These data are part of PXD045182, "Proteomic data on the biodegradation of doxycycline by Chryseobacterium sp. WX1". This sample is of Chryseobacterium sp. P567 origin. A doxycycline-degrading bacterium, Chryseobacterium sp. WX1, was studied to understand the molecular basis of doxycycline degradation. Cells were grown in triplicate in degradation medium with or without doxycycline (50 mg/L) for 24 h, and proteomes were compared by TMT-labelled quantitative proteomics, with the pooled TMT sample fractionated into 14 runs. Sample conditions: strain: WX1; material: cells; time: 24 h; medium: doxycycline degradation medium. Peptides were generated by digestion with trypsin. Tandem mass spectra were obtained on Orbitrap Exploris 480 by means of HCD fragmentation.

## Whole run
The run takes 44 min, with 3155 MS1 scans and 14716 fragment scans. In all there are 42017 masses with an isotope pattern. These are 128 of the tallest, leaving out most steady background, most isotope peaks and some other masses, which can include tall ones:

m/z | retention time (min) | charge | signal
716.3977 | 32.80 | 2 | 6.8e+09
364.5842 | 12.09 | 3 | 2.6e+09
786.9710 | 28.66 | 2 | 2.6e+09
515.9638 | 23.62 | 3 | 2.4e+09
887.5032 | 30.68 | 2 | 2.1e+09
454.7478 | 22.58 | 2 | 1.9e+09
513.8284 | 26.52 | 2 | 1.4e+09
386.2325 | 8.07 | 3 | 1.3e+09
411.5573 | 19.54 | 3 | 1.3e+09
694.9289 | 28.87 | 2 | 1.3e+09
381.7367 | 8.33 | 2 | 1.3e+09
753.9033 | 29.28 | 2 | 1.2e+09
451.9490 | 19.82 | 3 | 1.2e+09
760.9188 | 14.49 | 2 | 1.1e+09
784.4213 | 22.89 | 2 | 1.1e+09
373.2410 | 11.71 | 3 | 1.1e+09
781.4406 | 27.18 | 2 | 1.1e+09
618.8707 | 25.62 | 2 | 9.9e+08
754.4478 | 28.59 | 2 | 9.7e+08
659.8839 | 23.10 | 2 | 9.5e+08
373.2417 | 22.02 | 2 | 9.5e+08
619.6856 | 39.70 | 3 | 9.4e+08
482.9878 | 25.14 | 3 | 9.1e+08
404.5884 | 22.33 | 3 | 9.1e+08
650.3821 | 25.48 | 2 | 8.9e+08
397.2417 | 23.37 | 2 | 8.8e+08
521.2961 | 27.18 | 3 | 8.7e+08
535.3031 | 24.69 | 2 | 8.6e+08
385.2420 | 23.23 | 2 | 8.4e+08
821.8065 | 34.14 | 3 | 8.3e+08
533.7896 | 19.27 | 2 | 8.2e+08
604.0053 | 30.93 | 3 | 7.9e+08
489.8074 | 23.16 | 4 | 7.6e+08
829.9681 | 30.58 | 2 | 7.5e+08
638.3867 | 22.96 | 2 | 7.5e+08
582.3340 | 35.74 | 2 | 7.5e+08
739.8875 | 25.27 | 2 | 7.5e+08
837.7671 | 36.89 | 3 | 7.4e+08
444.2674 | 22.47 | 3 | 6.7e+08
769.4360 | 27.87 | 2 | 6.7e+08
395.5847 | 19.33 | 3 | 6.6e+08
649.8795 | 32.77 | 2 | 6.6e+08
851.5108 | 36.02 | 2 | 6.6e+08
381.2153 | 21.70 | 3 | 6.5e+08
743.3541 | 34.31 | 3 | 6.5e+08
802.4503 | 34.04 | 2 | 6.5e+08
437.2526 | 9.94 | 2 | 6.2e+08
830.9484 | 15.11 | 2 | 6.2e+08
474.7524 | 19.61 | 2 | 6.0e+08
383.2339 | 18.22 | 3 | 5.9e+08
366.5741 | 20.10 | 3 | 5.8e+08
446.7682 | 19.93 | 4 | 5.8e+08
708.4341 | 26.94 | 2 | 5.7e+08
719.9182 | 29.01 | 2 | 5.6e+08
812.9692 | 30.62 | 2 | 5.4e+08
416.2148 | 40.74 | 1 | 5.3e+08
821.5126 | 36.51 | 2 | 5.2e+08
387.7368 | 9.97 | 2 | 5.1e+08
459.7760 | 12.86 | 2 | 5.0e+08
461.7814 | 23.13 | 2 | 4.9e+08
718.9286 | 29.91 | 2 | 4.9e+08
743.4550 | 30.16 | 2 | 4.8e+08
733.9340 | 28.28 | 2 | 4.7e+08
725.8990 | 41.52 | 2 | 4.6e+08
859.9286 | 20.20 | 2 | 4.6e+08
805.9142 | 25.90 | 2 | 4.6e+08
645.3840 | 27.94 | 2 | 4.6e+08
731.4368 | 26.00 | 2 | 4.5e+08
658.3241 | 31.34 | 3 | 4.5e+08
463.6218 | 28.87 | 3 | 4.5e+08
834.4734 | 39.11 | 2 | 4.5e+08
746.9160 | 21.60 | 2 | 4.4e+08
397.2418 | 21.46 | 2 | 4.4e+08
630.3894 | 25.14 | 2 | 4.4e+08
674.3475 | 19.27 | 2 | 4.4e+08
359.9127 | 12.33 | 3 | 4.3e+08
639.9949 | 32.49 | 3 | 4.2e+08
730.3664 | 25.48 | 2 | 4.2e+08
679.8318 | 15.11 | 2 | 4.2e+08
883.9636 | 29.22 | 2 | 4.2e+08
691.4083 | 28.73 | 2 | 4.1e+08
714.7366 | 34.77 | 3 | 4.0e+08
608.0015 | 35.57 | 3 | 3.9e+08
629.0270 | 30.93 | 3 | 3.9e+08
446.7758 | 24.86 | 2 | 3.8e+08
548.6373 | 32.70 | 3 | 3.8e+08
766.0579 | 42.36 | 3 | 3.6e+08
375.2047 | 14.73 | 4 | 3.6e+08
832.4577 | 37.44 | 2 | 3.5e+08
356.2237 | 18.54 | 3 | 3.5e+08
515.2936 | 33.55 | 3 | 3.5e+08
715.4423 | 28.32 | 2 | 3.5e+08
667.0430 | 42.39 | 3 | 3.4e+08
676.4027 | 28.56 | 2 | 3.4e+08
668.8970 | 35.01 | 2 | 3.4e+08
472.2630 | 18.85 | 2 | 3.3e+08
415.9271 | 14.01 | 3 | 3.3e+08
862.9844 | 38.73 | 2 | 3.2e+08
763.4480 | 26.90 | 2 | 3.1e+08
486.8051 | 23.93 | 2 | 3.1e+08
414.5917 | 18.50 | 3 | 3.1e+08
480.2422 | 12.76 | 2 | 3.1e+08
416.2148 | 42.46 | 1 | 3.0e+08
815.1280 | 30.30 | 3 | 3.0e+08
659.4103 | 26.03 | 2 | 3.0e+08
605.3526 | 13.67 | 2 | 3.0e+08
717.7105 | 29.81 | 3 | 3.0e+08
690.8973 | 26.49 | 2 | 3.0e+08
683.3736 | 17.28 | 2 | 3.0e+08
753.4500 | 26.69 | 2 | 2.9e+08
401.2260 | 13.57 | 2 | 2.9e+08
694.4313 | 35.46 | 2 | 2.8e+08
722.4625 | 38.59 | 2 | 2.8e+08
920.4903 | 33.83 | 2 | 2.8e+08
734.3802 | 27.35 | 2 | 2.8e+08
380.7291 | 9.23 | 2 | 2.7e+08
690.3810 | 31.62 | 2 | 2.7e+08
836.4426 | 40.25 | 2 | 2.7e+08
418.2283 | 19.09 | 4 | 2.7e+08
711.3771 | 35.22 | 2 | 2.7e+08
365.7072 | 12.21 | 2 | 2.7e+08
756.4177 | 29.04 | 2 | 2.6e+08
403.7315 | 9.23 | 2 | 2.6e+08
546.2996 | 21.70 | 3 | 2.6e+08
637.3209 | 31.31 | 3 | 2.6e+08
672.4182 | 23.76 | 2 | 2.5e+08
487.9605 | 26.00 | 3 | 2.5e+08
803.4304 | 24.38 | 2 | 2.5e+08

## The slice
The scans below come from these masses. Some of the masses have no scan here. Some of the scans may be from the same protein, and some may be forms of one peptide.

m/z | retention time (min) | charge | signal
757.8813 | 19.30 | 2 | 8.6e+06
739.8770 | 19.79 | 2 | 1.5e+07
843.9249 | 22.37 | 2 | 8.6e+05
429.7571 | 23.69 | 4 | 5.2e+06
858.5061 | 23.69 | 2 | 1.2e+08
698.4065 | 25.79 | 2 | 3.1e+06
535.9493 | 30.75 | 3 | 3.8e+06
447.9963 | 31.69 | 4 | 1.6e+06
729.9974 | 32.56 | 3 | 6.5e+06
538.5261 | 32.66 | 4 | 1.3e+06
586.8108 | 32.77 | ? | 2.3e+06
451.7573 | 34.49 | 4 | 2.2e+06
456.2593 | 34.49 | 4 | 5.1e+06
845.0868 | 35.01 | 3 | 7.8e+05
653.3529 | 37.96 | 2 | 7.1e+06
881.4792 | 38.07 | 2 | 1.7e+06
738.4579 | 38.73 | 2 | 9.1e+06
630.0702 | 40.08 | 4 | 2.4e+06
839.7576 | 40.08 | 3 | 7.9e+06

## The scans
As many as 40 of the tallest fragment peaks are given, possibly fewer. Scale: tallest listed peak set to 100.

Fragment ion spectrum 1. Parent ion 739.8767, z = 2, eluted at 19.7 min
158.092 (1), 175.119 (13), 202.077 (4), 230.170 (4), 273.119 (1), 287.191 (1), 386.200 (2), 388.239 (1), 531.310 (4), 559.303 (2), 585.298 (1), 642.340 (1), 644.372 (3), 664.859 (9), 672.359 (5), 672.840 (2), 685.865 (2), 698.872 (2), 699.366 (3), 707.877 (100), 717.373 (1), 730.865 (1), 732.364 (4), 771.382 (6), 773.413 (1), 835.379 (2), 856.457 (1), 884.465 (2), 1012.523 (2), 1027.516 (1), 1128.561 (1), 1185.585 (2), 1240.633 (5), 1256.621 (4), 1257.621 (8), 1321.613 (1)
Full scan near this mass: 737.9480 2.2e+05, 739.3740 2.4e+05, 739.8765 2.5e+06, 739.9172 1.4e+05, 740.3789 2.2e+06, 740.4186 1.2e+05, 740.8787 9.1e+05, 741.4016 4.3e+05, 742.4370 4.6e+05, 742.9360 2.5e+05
Rank 1: (+229.16)-GTGNM(+15.99)ELQLDR
ID confidence: 0.90
Protein: Transcription termination factor Rho (rho, A0AAD0YY88, Chryseobacterium indologenes)
Assignments:
m/z 175.119: y1
m/z 644.372: y5
m/z 773.413: y6
m/z 287.191: b1
m/z 388.239: b2
m/z 559.303: b4
m/z 835.379: b6
m/z 158.092: y1-NH3
m/z 273.119: y2-NH3
m/z 386.200: y3-NH3
m/z 856.457: y7-CH4SO
m/z 1027.516: y9-CH4SO
m/z 1128.561: y10-CH4SO
m/z 642.340: b5-CH4SO
m/z 771.382: b6-CH4SO
m/z 884.465: b7-CH4SO
m/z 1012.523: b8-CH4SO
m/z 1240.633: b10-CH4SO
m/z 531.310: a4
m/z 707.877: prec-CH4SO++
m/z 730.865: prec-H2O++
m/z 230.170: cleaved tag

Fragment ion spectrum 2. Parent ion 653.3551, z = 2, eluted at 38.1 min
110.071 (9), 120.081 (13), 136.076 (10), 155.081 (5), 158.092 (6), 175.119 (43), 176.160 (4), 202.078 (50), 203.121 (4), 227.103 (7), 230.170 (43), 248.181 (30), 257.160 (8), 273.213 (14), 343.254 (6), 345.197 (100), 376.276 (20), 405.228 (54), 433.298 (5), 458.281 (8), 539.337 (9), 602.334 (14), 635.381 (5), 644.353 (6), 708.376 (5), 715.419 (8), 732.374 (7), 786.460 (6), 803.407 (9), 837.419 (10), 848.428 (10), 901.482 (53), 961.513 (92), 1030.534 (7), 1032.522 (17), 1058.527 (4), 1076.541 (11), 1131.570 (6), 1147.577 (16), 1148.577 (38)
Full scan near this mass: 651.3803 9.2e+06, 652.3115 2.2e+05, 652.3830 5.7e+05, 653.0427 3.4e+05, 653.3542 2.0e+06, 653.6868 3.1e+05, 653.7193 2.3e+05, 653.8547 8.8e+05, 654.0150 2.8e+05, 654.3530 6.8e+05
Rank 1: (+229.16)-N(+0.98)LGSIADMVR
ID confidence: 0.99
Protein: Small ribosomal subunit protein uS2 (rpsB, A0A411DHX8, Chryseobacterium indologenes)
Assignments:
m/z 175.119: y1
m/z 405.228: y3
m/z 848.428: y8
m/z 961.513: y9
m/z 345.197: b1
m/z 458.281: b2
m/z 602.334: b4
m/z 715.419: b5
m/z 786.460: b6
m/z 901.482: b7
m/z 1032.522: b8
m/z 158.092: y1-NH3
m/z 257.160: y2-NH3
m/z 644.353: prec-H2O++
m/z 230.170: cleaved tag

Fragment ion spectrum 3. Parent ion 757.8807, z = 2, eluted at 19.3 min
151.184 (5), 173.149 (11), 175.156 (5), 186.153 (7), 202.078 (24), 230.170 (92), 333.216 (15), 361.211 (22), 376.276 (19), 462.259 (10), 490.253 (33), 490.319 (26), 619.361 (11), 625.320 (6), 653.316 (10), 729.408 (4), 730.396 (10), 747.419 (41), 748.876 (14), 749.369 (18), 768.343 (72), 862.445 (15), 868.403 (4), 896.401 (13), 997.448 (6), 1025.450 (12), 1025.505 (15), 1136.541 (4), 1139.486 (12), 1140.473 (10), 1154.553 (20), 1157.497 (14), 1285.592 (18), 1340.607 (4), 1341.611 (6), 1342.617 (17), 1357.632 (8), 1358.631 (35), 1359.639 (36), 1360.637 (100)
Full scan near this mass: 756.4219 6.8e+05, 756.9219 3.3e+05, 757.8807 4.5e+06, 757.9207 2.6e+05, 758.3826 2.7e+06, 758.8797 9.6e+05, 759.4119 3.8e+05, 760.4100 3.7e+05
Rank 1: (+229.16)-MEYDQENK(+229.16)
ID confidence: 0.99
Protein: NifU family protein (EU348_05985, A0A411DK67, Chryseobacterium indologenes)
Assignments:
m/z 376.276: y1
m/z 490.319: y2
m/z 619.361: y3
m/z 747.419: y4
m/z 862.445: y5
m/z 1025.505: y6
m/z 1154.553: y7
m/z 361.211: b1
m/z 490.253: b2
m/z 653.316: b3
m/z 768.343: b4
m/z 896.401: b5
m/z 1025.450: b6
m/z 1139.486: b7
m/z 729.408: y4-H2O
m/z 730.396: y4-NH3
m/z 1136.541: y7-H2O
m/z 333.216: a1
m/z 462.259: a2
m/z 625.320: a3
m/z 868.403: a5
m/z 997.448: a6
m/z 748.876: prec-H2O++
m/z 749.369: prec-NH3++
m/z 230.170: cleaved tag

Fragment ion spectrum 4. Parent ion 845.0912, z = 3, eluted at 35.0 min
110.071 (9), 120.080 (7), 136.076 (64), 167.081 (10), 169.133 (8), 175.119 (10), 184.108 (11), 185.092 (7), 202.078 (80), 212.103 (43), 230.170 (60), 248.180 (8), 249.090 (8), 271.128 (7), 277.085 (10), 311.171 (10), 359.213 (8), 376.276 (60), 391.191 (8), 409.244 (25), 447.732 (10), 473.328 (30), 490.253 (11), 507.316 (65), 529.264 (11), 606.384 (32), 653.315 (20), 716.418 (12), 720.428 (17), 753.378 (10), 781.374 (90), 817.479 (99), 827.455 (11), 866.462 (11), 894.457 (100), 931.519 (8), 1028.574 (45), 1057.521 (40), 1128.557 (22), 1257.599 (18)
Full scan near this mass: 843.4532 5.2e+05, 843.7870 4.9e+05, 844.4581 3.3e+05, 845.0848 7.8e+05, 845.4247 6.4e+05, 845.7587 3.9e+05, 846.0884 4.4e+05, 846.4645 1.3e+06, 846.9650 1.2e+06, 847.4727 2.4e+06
Rank 1: (+229.16)-EMYQIYAEM(+15.99)TPNPNVMK(+229.16)
ID confidence: 0.99
Protein: NifU family protein (EU348_05985, A0A411DK67, Chryseobacterium indologenes)
Assignments:
m/z 376.276: y1
m/z 507.316: y2
m/z 606.384: y3
m/z 720.428: y4
m/z 817.479: y5
m/z 409.244: y5++
m/z 931.519: y6
m/z 1028.574: y7
m/z 359.213: b1
m/z 490.253: b2
m/z 653.315: b3
m/z 781.374: b4
m/z 894.457: b5
m/z 1057.521: b6
m/z 1128.557: b7
m/z 1257.599: b8
m/z 753.378: a4
m/z 866.462: a5
m/z 184.108: internal PN-CO
m/z 212.103: internal PN
m/z 249.090: internal M(+15.99)T
m/z 277.085: internal EM(+15.99)
m/z 311.171: internal PNV
m/z 136.076: imm Y
m/z 230.170: cleaved tag

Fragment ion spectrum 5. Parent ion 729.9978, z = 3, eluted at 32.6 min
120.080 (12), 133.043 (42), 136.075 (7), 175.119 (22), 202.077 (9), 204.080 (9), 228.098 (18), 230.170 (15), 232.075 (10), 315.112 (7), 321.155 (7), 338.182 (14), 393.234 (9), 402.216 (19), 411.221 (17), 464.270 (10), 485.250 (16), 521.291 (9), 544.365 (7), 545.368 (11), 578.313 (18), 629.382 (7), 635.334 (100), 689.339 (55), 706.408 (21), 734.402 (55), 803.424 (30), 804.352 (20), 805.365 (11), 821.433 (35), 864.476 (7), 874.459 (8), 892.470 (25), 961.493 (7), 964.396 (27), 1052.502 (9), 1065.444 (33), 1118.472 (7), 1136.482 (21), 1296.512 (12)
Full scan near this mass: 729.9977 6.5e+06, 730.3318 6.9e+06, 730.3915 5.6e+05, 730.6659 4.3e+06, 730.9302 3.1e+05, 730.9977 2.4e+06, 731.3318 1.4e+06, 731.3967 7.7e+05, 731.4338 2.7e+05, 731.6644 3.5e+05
Rank 1: (+229.16)-YAGGGVSAC(+57.02)ATC(+57.02)DGFFYR
ID confidence: 0.99
Protein: Thioredoxin reductase (trxB, A0A411DKR9, Chryseobacterium indologenes)
Assignments:
m/z 175.119: y1
m/z 338.182: y2
m/z 485.250: y3
m/z 689.339: y5
m/z 964.396: y7
m/z 1065.444: y8
m/z 1136.482: y9
m/z 1296.512: y10
m/z 393.234: b1
m/z 464.270: b2
m/z 521.291: b3
m/z 578.313: b4
m/z 635.334: b5
m/z 734.402: b6
m/z 821.433: b7
m/z 892.470: b8
m/z 1052.502: b9
m/z 321.155: y2-NH3
m/z 1118.472: y9-H2O
m/z 803.424: b7-H2O
m/z 874.459: b8-H2O
m/z 706.408: a6
m/z 864.476: a8
m/z 204.080: internal AC(+57.02)-CO
m/z 232.075: internal AC(+57.02)
m/z 120.080: imm F
m/z 133.043: imm C(cam)
m/z 136.075: imm Y
m/z 230.170: cleaved tag

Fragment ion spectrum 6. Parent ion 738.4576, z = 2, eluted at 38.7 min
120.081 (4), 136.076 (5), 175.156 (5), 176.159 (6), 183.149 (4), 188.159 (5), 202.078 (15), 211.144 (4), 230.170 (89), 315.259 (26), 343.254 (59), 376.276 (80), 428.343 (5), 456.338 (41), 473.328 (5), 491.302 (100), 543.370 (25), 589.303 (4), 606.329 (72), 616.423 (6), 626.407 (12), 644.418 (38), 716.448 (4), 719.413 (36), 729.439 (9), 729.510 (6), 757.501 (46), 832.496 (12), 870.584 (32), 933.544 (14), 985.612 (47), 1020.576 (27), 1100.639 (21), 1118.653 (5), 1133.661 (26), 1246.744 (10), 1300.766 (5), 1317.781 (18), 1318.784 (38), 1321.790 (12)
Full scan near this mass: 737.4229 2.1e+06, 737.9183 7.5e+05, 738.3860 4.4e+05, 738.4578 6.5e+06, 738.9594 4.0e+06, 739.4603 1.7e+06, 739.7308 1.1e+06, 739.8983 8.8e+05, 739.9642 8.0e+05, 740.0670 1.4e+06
Rank 1: (+229.16)-LLSTIIN(+0.98)DK(+229.16)
ID confidence: 0.99
Protein: DUF4595 domain-containing protein (EU348_17445, A0A411DR71, Chryseobacterium indologenes)
Assignments:
m/z 376.276: y1
m/z 491.302: y2
m/z 606.329: y3
m/z 719.413: y4
m/z 832.496: y5
m/z 933.544: y6
m/z 1020.576: y7
m/z 1133.661: y8
m/z 343.254: b1
m/z 456.338: b2
m/z 543.370: b3
m/z 644.418: b4
m/z 757.501: b5
m/z 870.584: b6
m/z 985.612: b7
m/z 1100.639: b8
m/z 589.303: y3-NH3
m/z 626.407: b4-H2O
m/z 315.259: a1
m/z 428.343: a2
m/z 616.423: a4
m/z 729.510: a5
m/z 230.170: cleaved tag

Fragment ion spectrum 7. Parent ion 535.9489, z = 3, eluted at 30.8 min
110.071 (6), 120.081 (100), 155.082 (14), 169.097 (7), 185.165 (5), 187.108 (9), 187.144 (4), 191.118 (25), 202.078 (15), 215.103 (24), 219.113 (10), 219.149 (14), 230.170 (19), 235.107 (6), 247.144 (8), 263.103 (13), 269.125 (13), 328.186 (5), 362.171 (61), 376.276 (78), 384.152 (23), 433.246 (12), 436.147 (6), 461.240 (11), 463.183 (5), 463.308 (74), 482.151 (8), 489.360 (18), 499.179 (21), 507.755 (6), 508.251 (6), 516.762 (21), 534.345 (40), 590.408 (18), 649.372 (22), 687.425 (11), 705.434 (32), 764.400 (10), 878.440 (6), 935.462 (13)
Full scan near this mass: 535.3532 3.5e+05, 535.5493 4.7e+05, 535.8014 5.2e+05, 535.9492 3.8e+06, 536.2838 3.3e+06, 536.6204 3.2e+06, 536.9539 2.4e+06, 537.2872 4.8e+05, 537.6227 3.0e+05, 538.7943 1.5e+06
Rank 1: VDFVIPGNDDASK(+229.16)
ID confidence: 0.99
Protein: Small ribosomal subunit protein uS2 (rpsB, A0A411DHX8, Chryseobacterium indologenes)
Assignments:
m/z 376.276: y1
m/z 463.308: y2
m/z 534.345: y3
m/z 649.372: y4
m/z 764.400: y5
m/z 878.440: y6
m/z 935.462: y7
m/z 516.762: y8++
m/z 215.103: b2
m/z 362.171: b3
m/z 461.240: b4
m/z 507.755: y8-H2O++
m/z 508.251: y8-NH3++
m/z 187.108: a2
m/z 433.246: a4
m/z 155.082: internal PG
m/z 219.149: internal FV-CO
m/z 235.107: internal DF-CO
m/z 247.144: internal FV
m/z 263.103: internal DF
m/z 269.125: internal PGN
m/z 384.152: internal PGND
m/z 499.179: internal PGNDD
m/z 120.081: imm F
m/z 230.170: cleaved tag

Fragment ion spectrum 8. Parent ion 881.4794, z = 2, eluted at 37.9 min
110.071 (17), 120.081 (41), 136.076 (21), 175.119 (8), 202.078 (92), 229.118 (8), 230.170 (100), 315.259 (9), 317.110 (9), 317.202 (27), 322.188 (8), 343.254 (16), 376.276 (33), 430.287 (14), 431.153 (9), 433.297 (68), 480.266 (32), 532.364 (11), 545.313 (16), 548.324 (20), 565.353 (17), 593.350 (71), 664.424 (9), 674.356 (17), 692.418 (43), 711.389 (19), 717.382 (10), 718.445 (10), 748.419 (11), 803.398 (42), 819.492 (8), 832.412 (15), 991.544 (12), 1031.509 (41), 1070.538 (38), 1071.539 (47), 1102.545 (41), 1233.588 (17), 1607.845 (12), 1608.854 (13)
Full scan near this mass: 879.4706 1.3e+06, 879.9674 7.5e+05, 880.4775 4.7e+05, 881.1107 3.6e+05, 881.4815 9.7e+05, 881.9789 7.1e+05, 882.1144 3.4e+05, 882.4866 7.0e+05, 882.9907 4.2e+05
Rank 1: (+229.16)-SYLVPFDYN(+0.98)GK(+229.16)
ID confidence: 0.99
Protein: M28 family peptidase (EU348_17655, A0A411DRA9, Chryseobacterium indologenes)
Assignments:
m/z 376.276: y1
m/z 433.297: y2
m/z 548.324: y3
m/z 711.389: y4
m/z 1070.538: y7
m/z 317.202: b1
m/z 480.266: b2
m/z 593.350: b3
m/z 692.418: b4
m/z 565.353: a3
m/z 664.424: a4
m/z 120.081: imm F
m/z 136.076: imm Y
m/z 230.170: cleaved tag
m/z 1071.539: y7 iso1

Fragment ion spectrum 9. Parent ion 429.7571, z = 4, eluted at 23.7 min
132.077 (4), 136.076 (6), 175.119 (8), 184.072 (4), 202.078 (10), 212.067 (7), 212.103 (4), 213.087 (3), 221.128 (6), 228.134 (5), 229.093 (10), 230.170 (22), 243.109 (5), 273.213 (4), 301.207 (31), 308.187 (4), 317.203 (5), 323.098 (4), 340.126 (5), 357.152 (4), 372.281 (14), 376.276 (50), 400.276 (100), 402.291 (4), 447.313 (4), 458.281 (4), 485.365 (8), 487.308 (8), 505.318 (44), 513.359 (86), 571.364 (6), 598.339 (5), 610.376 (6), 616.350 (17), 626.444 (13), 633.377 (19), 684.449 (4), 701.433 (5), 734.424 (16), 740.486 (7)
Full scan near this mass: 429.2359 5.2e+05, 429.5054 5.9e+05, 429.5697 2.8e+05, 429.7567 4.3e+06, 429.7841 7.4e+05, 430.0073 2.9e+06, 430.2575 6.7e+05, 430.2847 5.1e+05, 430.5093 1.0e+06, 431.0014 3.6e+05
Rank 1: (+229.16)-AVIINNQTQEK(+229.16)
ID confidence: 0.99
Protein: Thioredoxin reductase (trxB, A0A411DKR9, Chryseobacterium indologenes)
Assignments:
m/z 376.276: y1
m/z 505.318: y2
m/z 633.377: y3
m/z 734.424: y4
m/z 301.207: b1
m/z 400.276: b2
m/z 513.359: b3
m/z 626.444: b4
m/z 740.486: b5
m/z 487.308: y2-H2O
m/z 616.350: y3-NH3
m/z 308.187: y3-H2O++
m/z 273.213: a1
m/z 372.281: a2
m/z 485.365: a3
m/z 228.134: internal IN
m/z 229.093: internal NN
m/z 243.109: internal NQ
m/z 357.152: internal NNQ
m/z 230.170: cleaved tag

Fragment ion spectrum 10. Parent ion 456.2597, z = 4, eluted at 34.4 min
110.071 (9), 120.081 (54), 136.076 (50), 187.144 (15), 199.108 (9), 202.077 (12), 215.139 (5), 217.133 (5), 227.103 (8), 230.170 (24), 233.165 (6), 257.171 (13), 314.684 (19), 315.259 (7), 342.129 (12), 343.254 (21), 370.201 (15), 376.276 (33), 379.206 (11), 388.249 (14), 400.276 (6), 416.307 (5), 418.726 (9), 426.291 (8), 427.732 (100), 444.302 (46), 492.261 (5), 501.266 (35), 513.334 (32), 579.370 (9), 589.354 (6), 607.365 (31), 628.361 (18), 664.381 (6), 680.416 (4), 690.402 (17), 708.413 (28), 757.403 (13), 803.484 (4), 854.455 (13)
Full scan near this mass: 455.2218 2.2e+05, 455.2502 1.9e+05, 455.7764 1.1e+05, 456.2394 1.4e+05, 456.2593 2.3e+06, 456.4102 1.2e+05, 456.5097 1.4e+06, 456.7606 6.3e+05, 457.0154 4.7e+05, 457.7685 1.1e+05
Rank 1: (+229.16)-LTYTIFPEDHK(+229.16)
ID confidence: 0.99
Protein: N-acetyltransferase (EU348_11970, A0A411DNB3, Chryseobacterium indologenes)
Assignments:
m/z 376.276: y1
m/z 513.334: y2
m/z 257.171: y2++
m/z 628.361: y3
m/z 314.684: y3++
m/z 757.403: y4
m/z 379.206: y4++
m/z 854.455: y5
m/z 427.732: y5++
m/z 501.266: y6++
m/z 343.254: b1
m/z 444.302: b2
m/z 607.365: b3
m/z 708.413: b4
m/z 370.201: y4-H2O++
m/z 418.726: y5-H2O++
m/z 492.261: y6-H2O++
m/z 426.291: b2-H2O
m/z 589.354: b3-H2O
m/z 690.402: b4-H2O
m/z 803.484: b5-H2O
m/z 315.259: a1
m/z 416.307: a2
m/z 579.370: a3
m/z 680.416: a4
m/z 187.144: internal TI-CO
m/z 199.108: internal PE-CO
m/z 215.139: internal TI
m/z 227.103: internal PE
m/z 342.129: internal PED
m/z 110.071: imm H
m/z 120.081: imm F
m/z 136.076: imm Y
m/z 230.170: cleaved tag

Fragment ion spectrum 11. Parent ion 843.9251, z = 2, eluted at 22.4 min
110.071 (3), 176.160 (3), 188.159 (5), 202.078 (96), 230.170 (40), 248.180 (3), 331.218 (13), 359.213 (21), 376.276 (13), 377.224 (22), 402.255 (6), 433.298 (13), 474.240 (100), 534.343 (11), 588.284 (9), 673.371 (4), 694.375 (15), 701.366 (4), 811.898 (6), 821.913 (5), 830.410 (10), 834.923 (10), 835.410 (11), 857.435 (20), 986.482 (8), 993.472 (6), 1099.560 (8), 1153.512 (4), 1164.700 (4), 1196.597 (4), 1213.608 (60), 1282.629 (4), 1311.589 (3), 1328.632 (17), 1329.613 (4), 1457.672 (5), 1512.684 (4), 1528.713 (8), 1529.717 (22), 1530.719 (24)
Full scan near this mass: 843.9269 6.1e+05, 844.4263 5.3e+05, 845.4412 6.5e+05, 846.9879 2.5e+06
Rank 1: (+229.16)-EN(+0.98)NLEYC(+57.02)TGK(+229.16)
ID confidence: 0.99
Protein: M28 family peptidase (EU348_17655, A0A411DRA9, Chryseobacterium indologenes)
Assignments:
m/z 376.276: y1
m/z 433.298: y2
m/z 534.343: y3
m/z 694.375: y4
m/z 857.435: y5
m/z 986.482: y6
m/z 1099.560: y7
m/z 1213.608: y8
m/z 1328.632: y9
m/z 359.213: b1
m/z 474.240: b2
m/z 588.284: b3
m/z 701.366: b4
m/z 830.410: b5
m/z 993.472: b6
m/z 1153.512: b7
m/z 331.218: a1
m/z 673.371: a4
m/z 834.923: prec-H2O++
m/z 835.410: prec-NH3++
m/z 230.170: cleaved tag

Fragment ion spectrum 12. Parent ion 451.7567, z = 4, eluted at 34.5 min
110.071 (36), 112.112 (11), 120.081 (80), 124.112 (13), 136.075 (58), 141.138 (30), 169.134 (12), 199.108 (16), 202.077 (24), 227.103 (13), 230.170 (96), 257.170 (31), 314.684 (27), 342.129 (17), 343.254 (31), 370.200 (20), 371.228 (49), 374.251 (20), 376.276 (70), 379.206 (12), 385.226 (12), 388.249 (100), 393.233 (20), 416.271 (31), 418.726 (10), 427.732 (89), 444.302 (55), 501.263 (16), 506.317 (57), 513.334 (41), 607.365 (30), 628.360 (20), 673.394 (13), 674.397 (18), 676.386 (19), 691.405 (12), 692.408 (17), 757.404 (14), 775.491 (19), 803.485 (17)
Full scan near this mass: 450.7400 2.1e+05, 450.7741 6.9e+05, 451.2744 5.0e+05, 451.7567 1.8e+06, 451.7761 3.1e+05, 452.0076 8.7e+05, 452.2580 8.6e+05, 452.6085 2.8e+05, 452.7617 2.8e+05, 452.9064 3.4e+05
Rank 1: no confident match

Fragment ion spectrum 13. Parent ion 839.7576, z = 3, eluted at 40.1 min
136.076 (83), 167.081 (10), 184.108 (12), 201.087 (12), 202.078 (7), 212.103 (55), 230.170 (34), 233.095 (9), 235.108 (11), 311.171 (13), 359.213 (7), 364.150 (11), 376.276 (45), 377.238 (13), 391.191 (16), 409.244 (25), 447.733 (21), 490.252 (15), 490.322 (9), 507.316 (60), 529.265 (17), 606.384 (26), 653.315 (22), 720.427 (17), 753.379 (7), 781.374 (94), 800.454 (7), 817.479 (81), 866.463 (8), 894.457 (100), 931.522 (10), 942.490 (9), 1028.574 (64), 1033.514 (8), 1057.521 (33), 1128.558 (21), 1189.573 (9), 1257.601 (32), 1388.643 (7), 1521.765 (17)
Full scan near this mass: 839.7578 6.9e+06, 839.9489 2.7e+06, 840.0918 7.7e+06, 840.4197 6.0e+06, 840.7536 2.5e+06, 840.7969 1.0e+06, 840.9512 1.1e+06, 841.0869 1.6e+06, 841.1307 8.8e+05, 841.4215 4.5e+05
Relative to scan 4, this peptide measures about 16.00 Da lighter. Shared peaks include scan 4's y1, y2, y3, y4, y5, y5++, y6 and y7.
Rank 1: (+229.16)-EMYQIYAEMTPNPNVMK(+229.16)
ID confidence: 0.99
Protein: NifU family protein (EU348_05985, A0A411DK67, Chryseobacterium indologenes)
Assignments:
m/z 376.276: y1
m/z 507.316: y2
m/z 606.384: y3
m/z 720.427: y4
m/z 817.479: y5
m/z 409.244: y5++
m/z 931.522: y6
m/z 1028.574: y7
m/z 359.213: b1
m/z 490.252: b2
m/z 653.315: b3
m/z 781.374: b4
m/z 894.457: b5
m/z 1057.521: b6
m/z 1128.558: b7
m/z 1257.601: b8
m/z 1388.643: b9
m/z 800.454: y5-NH3
m/z 753.379: a4
m/z 866.463: a5
m/z 184.108: internal PN-CO
m/z 201.087: internal AE
m/z 212.103: internal PN
m/z 233.095: internal MT
m/z 235.108: internal YA
m/z 311.171: internal PNV
m/z 364.150: internal YAE
m/z 136.076: imm Y
m/z 230.170: cleaved tag

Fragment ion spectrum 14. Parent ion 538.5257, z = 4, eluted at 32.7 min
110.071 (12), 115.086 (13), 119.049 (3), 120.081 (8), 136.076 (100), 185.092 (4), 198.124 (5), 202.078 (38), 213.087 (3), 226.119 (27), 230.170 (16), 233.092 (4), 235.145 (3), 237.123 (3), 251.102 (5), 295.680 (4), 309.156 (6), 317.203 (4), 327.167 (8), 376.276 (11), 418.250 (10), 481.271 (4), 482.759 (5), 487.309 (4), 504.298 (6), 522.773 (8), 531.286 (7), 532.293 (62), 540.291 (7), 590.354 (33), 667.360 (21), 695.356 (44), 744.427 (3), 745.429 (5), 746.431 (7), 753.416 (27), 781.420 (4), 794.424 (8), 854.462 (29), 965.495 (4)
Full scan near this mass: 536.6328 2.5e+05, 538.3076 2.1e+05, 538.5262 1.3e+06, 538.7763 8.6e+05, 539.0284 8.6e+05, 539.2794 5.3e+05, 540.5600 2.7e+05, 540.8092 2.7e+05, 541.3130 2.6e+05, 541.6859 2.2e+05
Rank 1: (+229.16)-STNYVYDPQTYMT(-18.01)K(+229.16)
ID confidence: 0.85
Protein: DUF4595 domain-containing protein (EU348_17445, A0A411DR71, Chryseobacterium indologenes)
Assignments:
m/z 376.276: y1
m/z 590.354: y3
m/z 295.680: y3++
m/z 753.416: y4
m/z 854.462: y5
m/z 540.291: y7++
m/z 317.203: b1
m/z 418.250: b2
m/z 532.293: b3
m/z 695.356: b4
m/z 794.424: b5
m/z 965.495: y6-NH3
m/z 482.759: y6-H2O++
m/z 531.286: y7-H2O++
m/z 504.298: a3
m/z 667.360: a4
m/z 185.092: internal DP-CO
m/z 198.124: internal PQ-CO
m/z 213.087: internal DP
m/z 226.119: internal PQ
m/z 309.156: internal PQT-H2O
m/z 327.167: internal PQT
m/z 136.076: imm Y
m/z 230.170: cleaved tag

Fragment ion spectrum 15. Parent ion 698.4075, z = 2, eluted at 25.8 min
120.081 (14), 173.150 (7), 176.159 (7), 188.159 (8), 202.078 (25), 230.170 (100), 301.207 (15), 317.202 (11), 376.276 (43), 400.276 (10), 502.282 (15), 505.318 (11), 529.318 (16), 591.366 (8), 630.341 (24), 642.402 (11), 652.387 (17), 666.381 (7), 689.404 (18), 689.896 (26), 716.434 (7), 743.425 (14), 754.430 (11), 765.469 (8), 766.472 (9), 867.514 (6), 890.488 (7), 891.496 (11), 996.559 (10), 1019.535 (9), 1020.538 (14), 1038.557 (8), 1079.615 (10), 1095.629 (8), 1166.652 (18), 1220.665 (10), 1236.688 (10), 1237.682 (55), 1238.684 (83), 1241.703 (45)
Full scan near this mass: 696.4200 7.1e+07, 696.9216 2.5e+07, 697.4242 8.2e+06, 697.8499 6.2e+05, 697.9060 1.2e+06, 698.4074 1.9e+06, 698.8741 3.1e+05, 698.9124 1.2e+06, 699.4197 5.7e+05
Rank 1: (+229.16)-SGQQIFEK(+229.16) at M+1
ID confidence: 0.99
Protein: tRNA (guanosine(18)-2'-O)-methyltransferase (trmH, A0A411DU30, Chryseobacterium indologenes)
Assignments:
m/z 376.276: y1
m/z 505.318: y2
m/z 652.387: y3
m/z 765.469: y4
m/z 317.202: b1
m/z 502.282: b3
m/z 630.341: b4
m/z 743.425: b5
m/z 890.488: b6
m/z 1019.535: b7
m/z 120.081: imm F
m/z 230.170: cleaved tag
m/z 766.472: y4 iso1
m/z 891.496: b6 iso1
m/z 1020.538: b7 iso1

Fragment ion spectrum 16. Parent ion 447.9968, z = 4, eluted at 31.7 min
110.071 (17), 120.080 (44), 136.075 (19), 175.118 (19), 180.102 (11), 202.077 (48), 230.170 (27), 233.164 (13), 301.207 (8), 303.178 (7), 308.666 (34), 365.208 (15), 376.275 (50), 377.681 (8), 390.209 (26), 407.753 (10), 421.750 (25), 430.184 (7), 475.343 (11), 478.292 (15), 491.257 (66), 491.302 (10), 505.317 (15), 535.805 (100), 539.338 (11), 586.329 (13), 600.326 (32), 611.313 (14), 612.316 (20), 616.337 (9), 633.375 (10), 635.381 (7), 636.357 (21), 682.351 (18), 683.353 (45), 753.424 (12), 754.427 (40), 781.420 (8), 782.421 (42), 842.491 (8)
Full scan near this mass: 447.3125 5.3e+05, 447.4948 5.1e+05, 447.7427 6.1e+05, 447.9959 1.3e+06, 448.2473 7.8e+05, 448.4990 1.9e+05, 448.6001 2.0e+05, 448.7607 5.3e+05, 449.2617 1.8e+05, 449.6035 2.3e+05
Rank 1: (+229.16)-RDDLLLDEVTSQR
ID confidence: 0.99
Protein: Transcription termination factor Rho (rho, A0AAD0YY88, Chryseobacterium indologenes)
Assignments:
m/z 175.118: y1
m/z 303.178: y2
m/z 390.209: y3
m/z 491.257: y4
m/z 308.666: b3++
m/z 365.208: b4++
m/z 842.491: b5
m/z 421.750: b5++
m/z 478.292: b6++
m/z 535.805: b7++
m/z 600.326: b8++
m/z 230.170: cleaved tag

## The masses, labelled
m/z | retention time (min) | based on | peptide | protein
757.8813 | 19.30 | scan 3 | (+229.16)-MEYDQENK(+229.16) | NifU family protein (A0A411DK67)
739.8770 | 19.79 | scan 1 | (+229.16)-GTGNM(+15.99)ELQLDR | rho
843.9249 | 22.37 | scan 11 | (+229.16)-EN(+0.98)NLEYC(+57.02)TGK(+229.16) | M28 family peptidase (A0A411DRA9)
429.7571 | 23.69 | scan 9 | (+229.16)-AVIINNQTQEK(+229.16) | trxB
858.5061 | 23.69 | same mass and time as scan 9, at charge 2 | (+229.16)-AVIINNQTQEK(+229.16) | trxB
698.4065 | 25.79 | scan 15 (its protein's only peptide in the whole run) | (+229.16)-SGQQIFEK(+229.16) at M+1 | trmH (rests on one peptide)
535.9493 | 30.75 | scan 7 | VDFVIPGNDDASK(+229.16) | rpsB
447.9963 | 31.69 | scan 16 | (+229.16)-RDDLLLDEVTSQR | rho
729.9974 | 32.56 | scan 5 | (+229.16)-YAGGGVSAC(+57.02)ATC(+57.02)DGFFYR | trxB
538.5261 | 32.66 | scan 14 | (+229.16)-STNYVYDPQTYMT(-18.01)K(+229.16) | DUF4595 domain-containing protein (A0A411DR71)
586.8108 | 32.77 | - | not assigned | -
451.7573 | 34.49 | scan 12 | not assigned | -
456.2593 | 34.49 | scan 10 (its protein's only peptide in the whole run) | (+229.16)-LTYTIFPEDHK(+229.16) | N-acetyltransferase (A0A411DNB3) (rests on one peptide)
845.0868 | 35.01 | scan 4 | (+229.16)-EMYQIYAEM(+15.99)TPNPNVMK(+229.16) | NifU family protein (A0A411DK67)
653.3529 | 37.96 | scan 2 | (+229.16)-N(+0.98)LGSIADMVR | rpsB
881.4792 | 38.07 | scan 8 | (+229.16)-SYLVPFDYN(+0.98)GK(+229.16) | M28 family peptidase (A0A411DRA9)
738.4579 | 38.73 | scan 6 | (+229.16)-LLSTIIN(+0.98)DK(+229.16) | DUF4595 domain-containing protein (A0A411DR71)
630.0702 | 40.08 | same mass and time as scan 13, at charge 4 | (+229.16)-EMYQIYAEMTPNPNVMK(+229.16) | NifU family protein (A0A411DK67)
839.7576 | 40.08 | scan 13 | (+229.16)-EMYQIYAEMTPNPNVMK(+229.16) | NifU family protein (A0A411DK67)

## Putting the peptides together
- Scans 1 and 16: 2 peptides of Transcription termination factor Rho (rho, A0AAD0YY88, Chryseobacterium indologenes). These scans cover residues 525-535 and 555-567 of its 606 residues.
- Scans 2 and 7: 2 peptides of Small ribosomal subunit protein uS2 (rpsB, A0A411DHX8, Chryseobacterium indologenes). These scans cover residues 147-156 and 196-208 of its 253 residues.
- Scans 3, 4 and 13: 2 peptides of NifU family protein (EU348_05985, A0A411DK67, Chryseobacterium indologenes). These scans cover residues 99-115 and 241-248 of its 292 residues.
- Scans 5 and 9: 2 peptides of Thioredoxin reductase (trxB, A0A411DKR9, Chryseobacterium indologenes). These scans cover residues 130-147 and 220-230 of its 314 residues.
- Scans 6 and 14: 2 peptides of DUF4595 domain-containing protein (EU348_17445, A0A411DR71, Chryseobacterium indologenes). These scans cover residues 249-257 and 286-299 of its 310 residues.
- Scans 8 and 11: 2 peptides of M28 family peptidase (EU348_17655, A0A411DRA9, Chryseobacterium indologenes). These scans cover residues 61-81 of its 306 residues.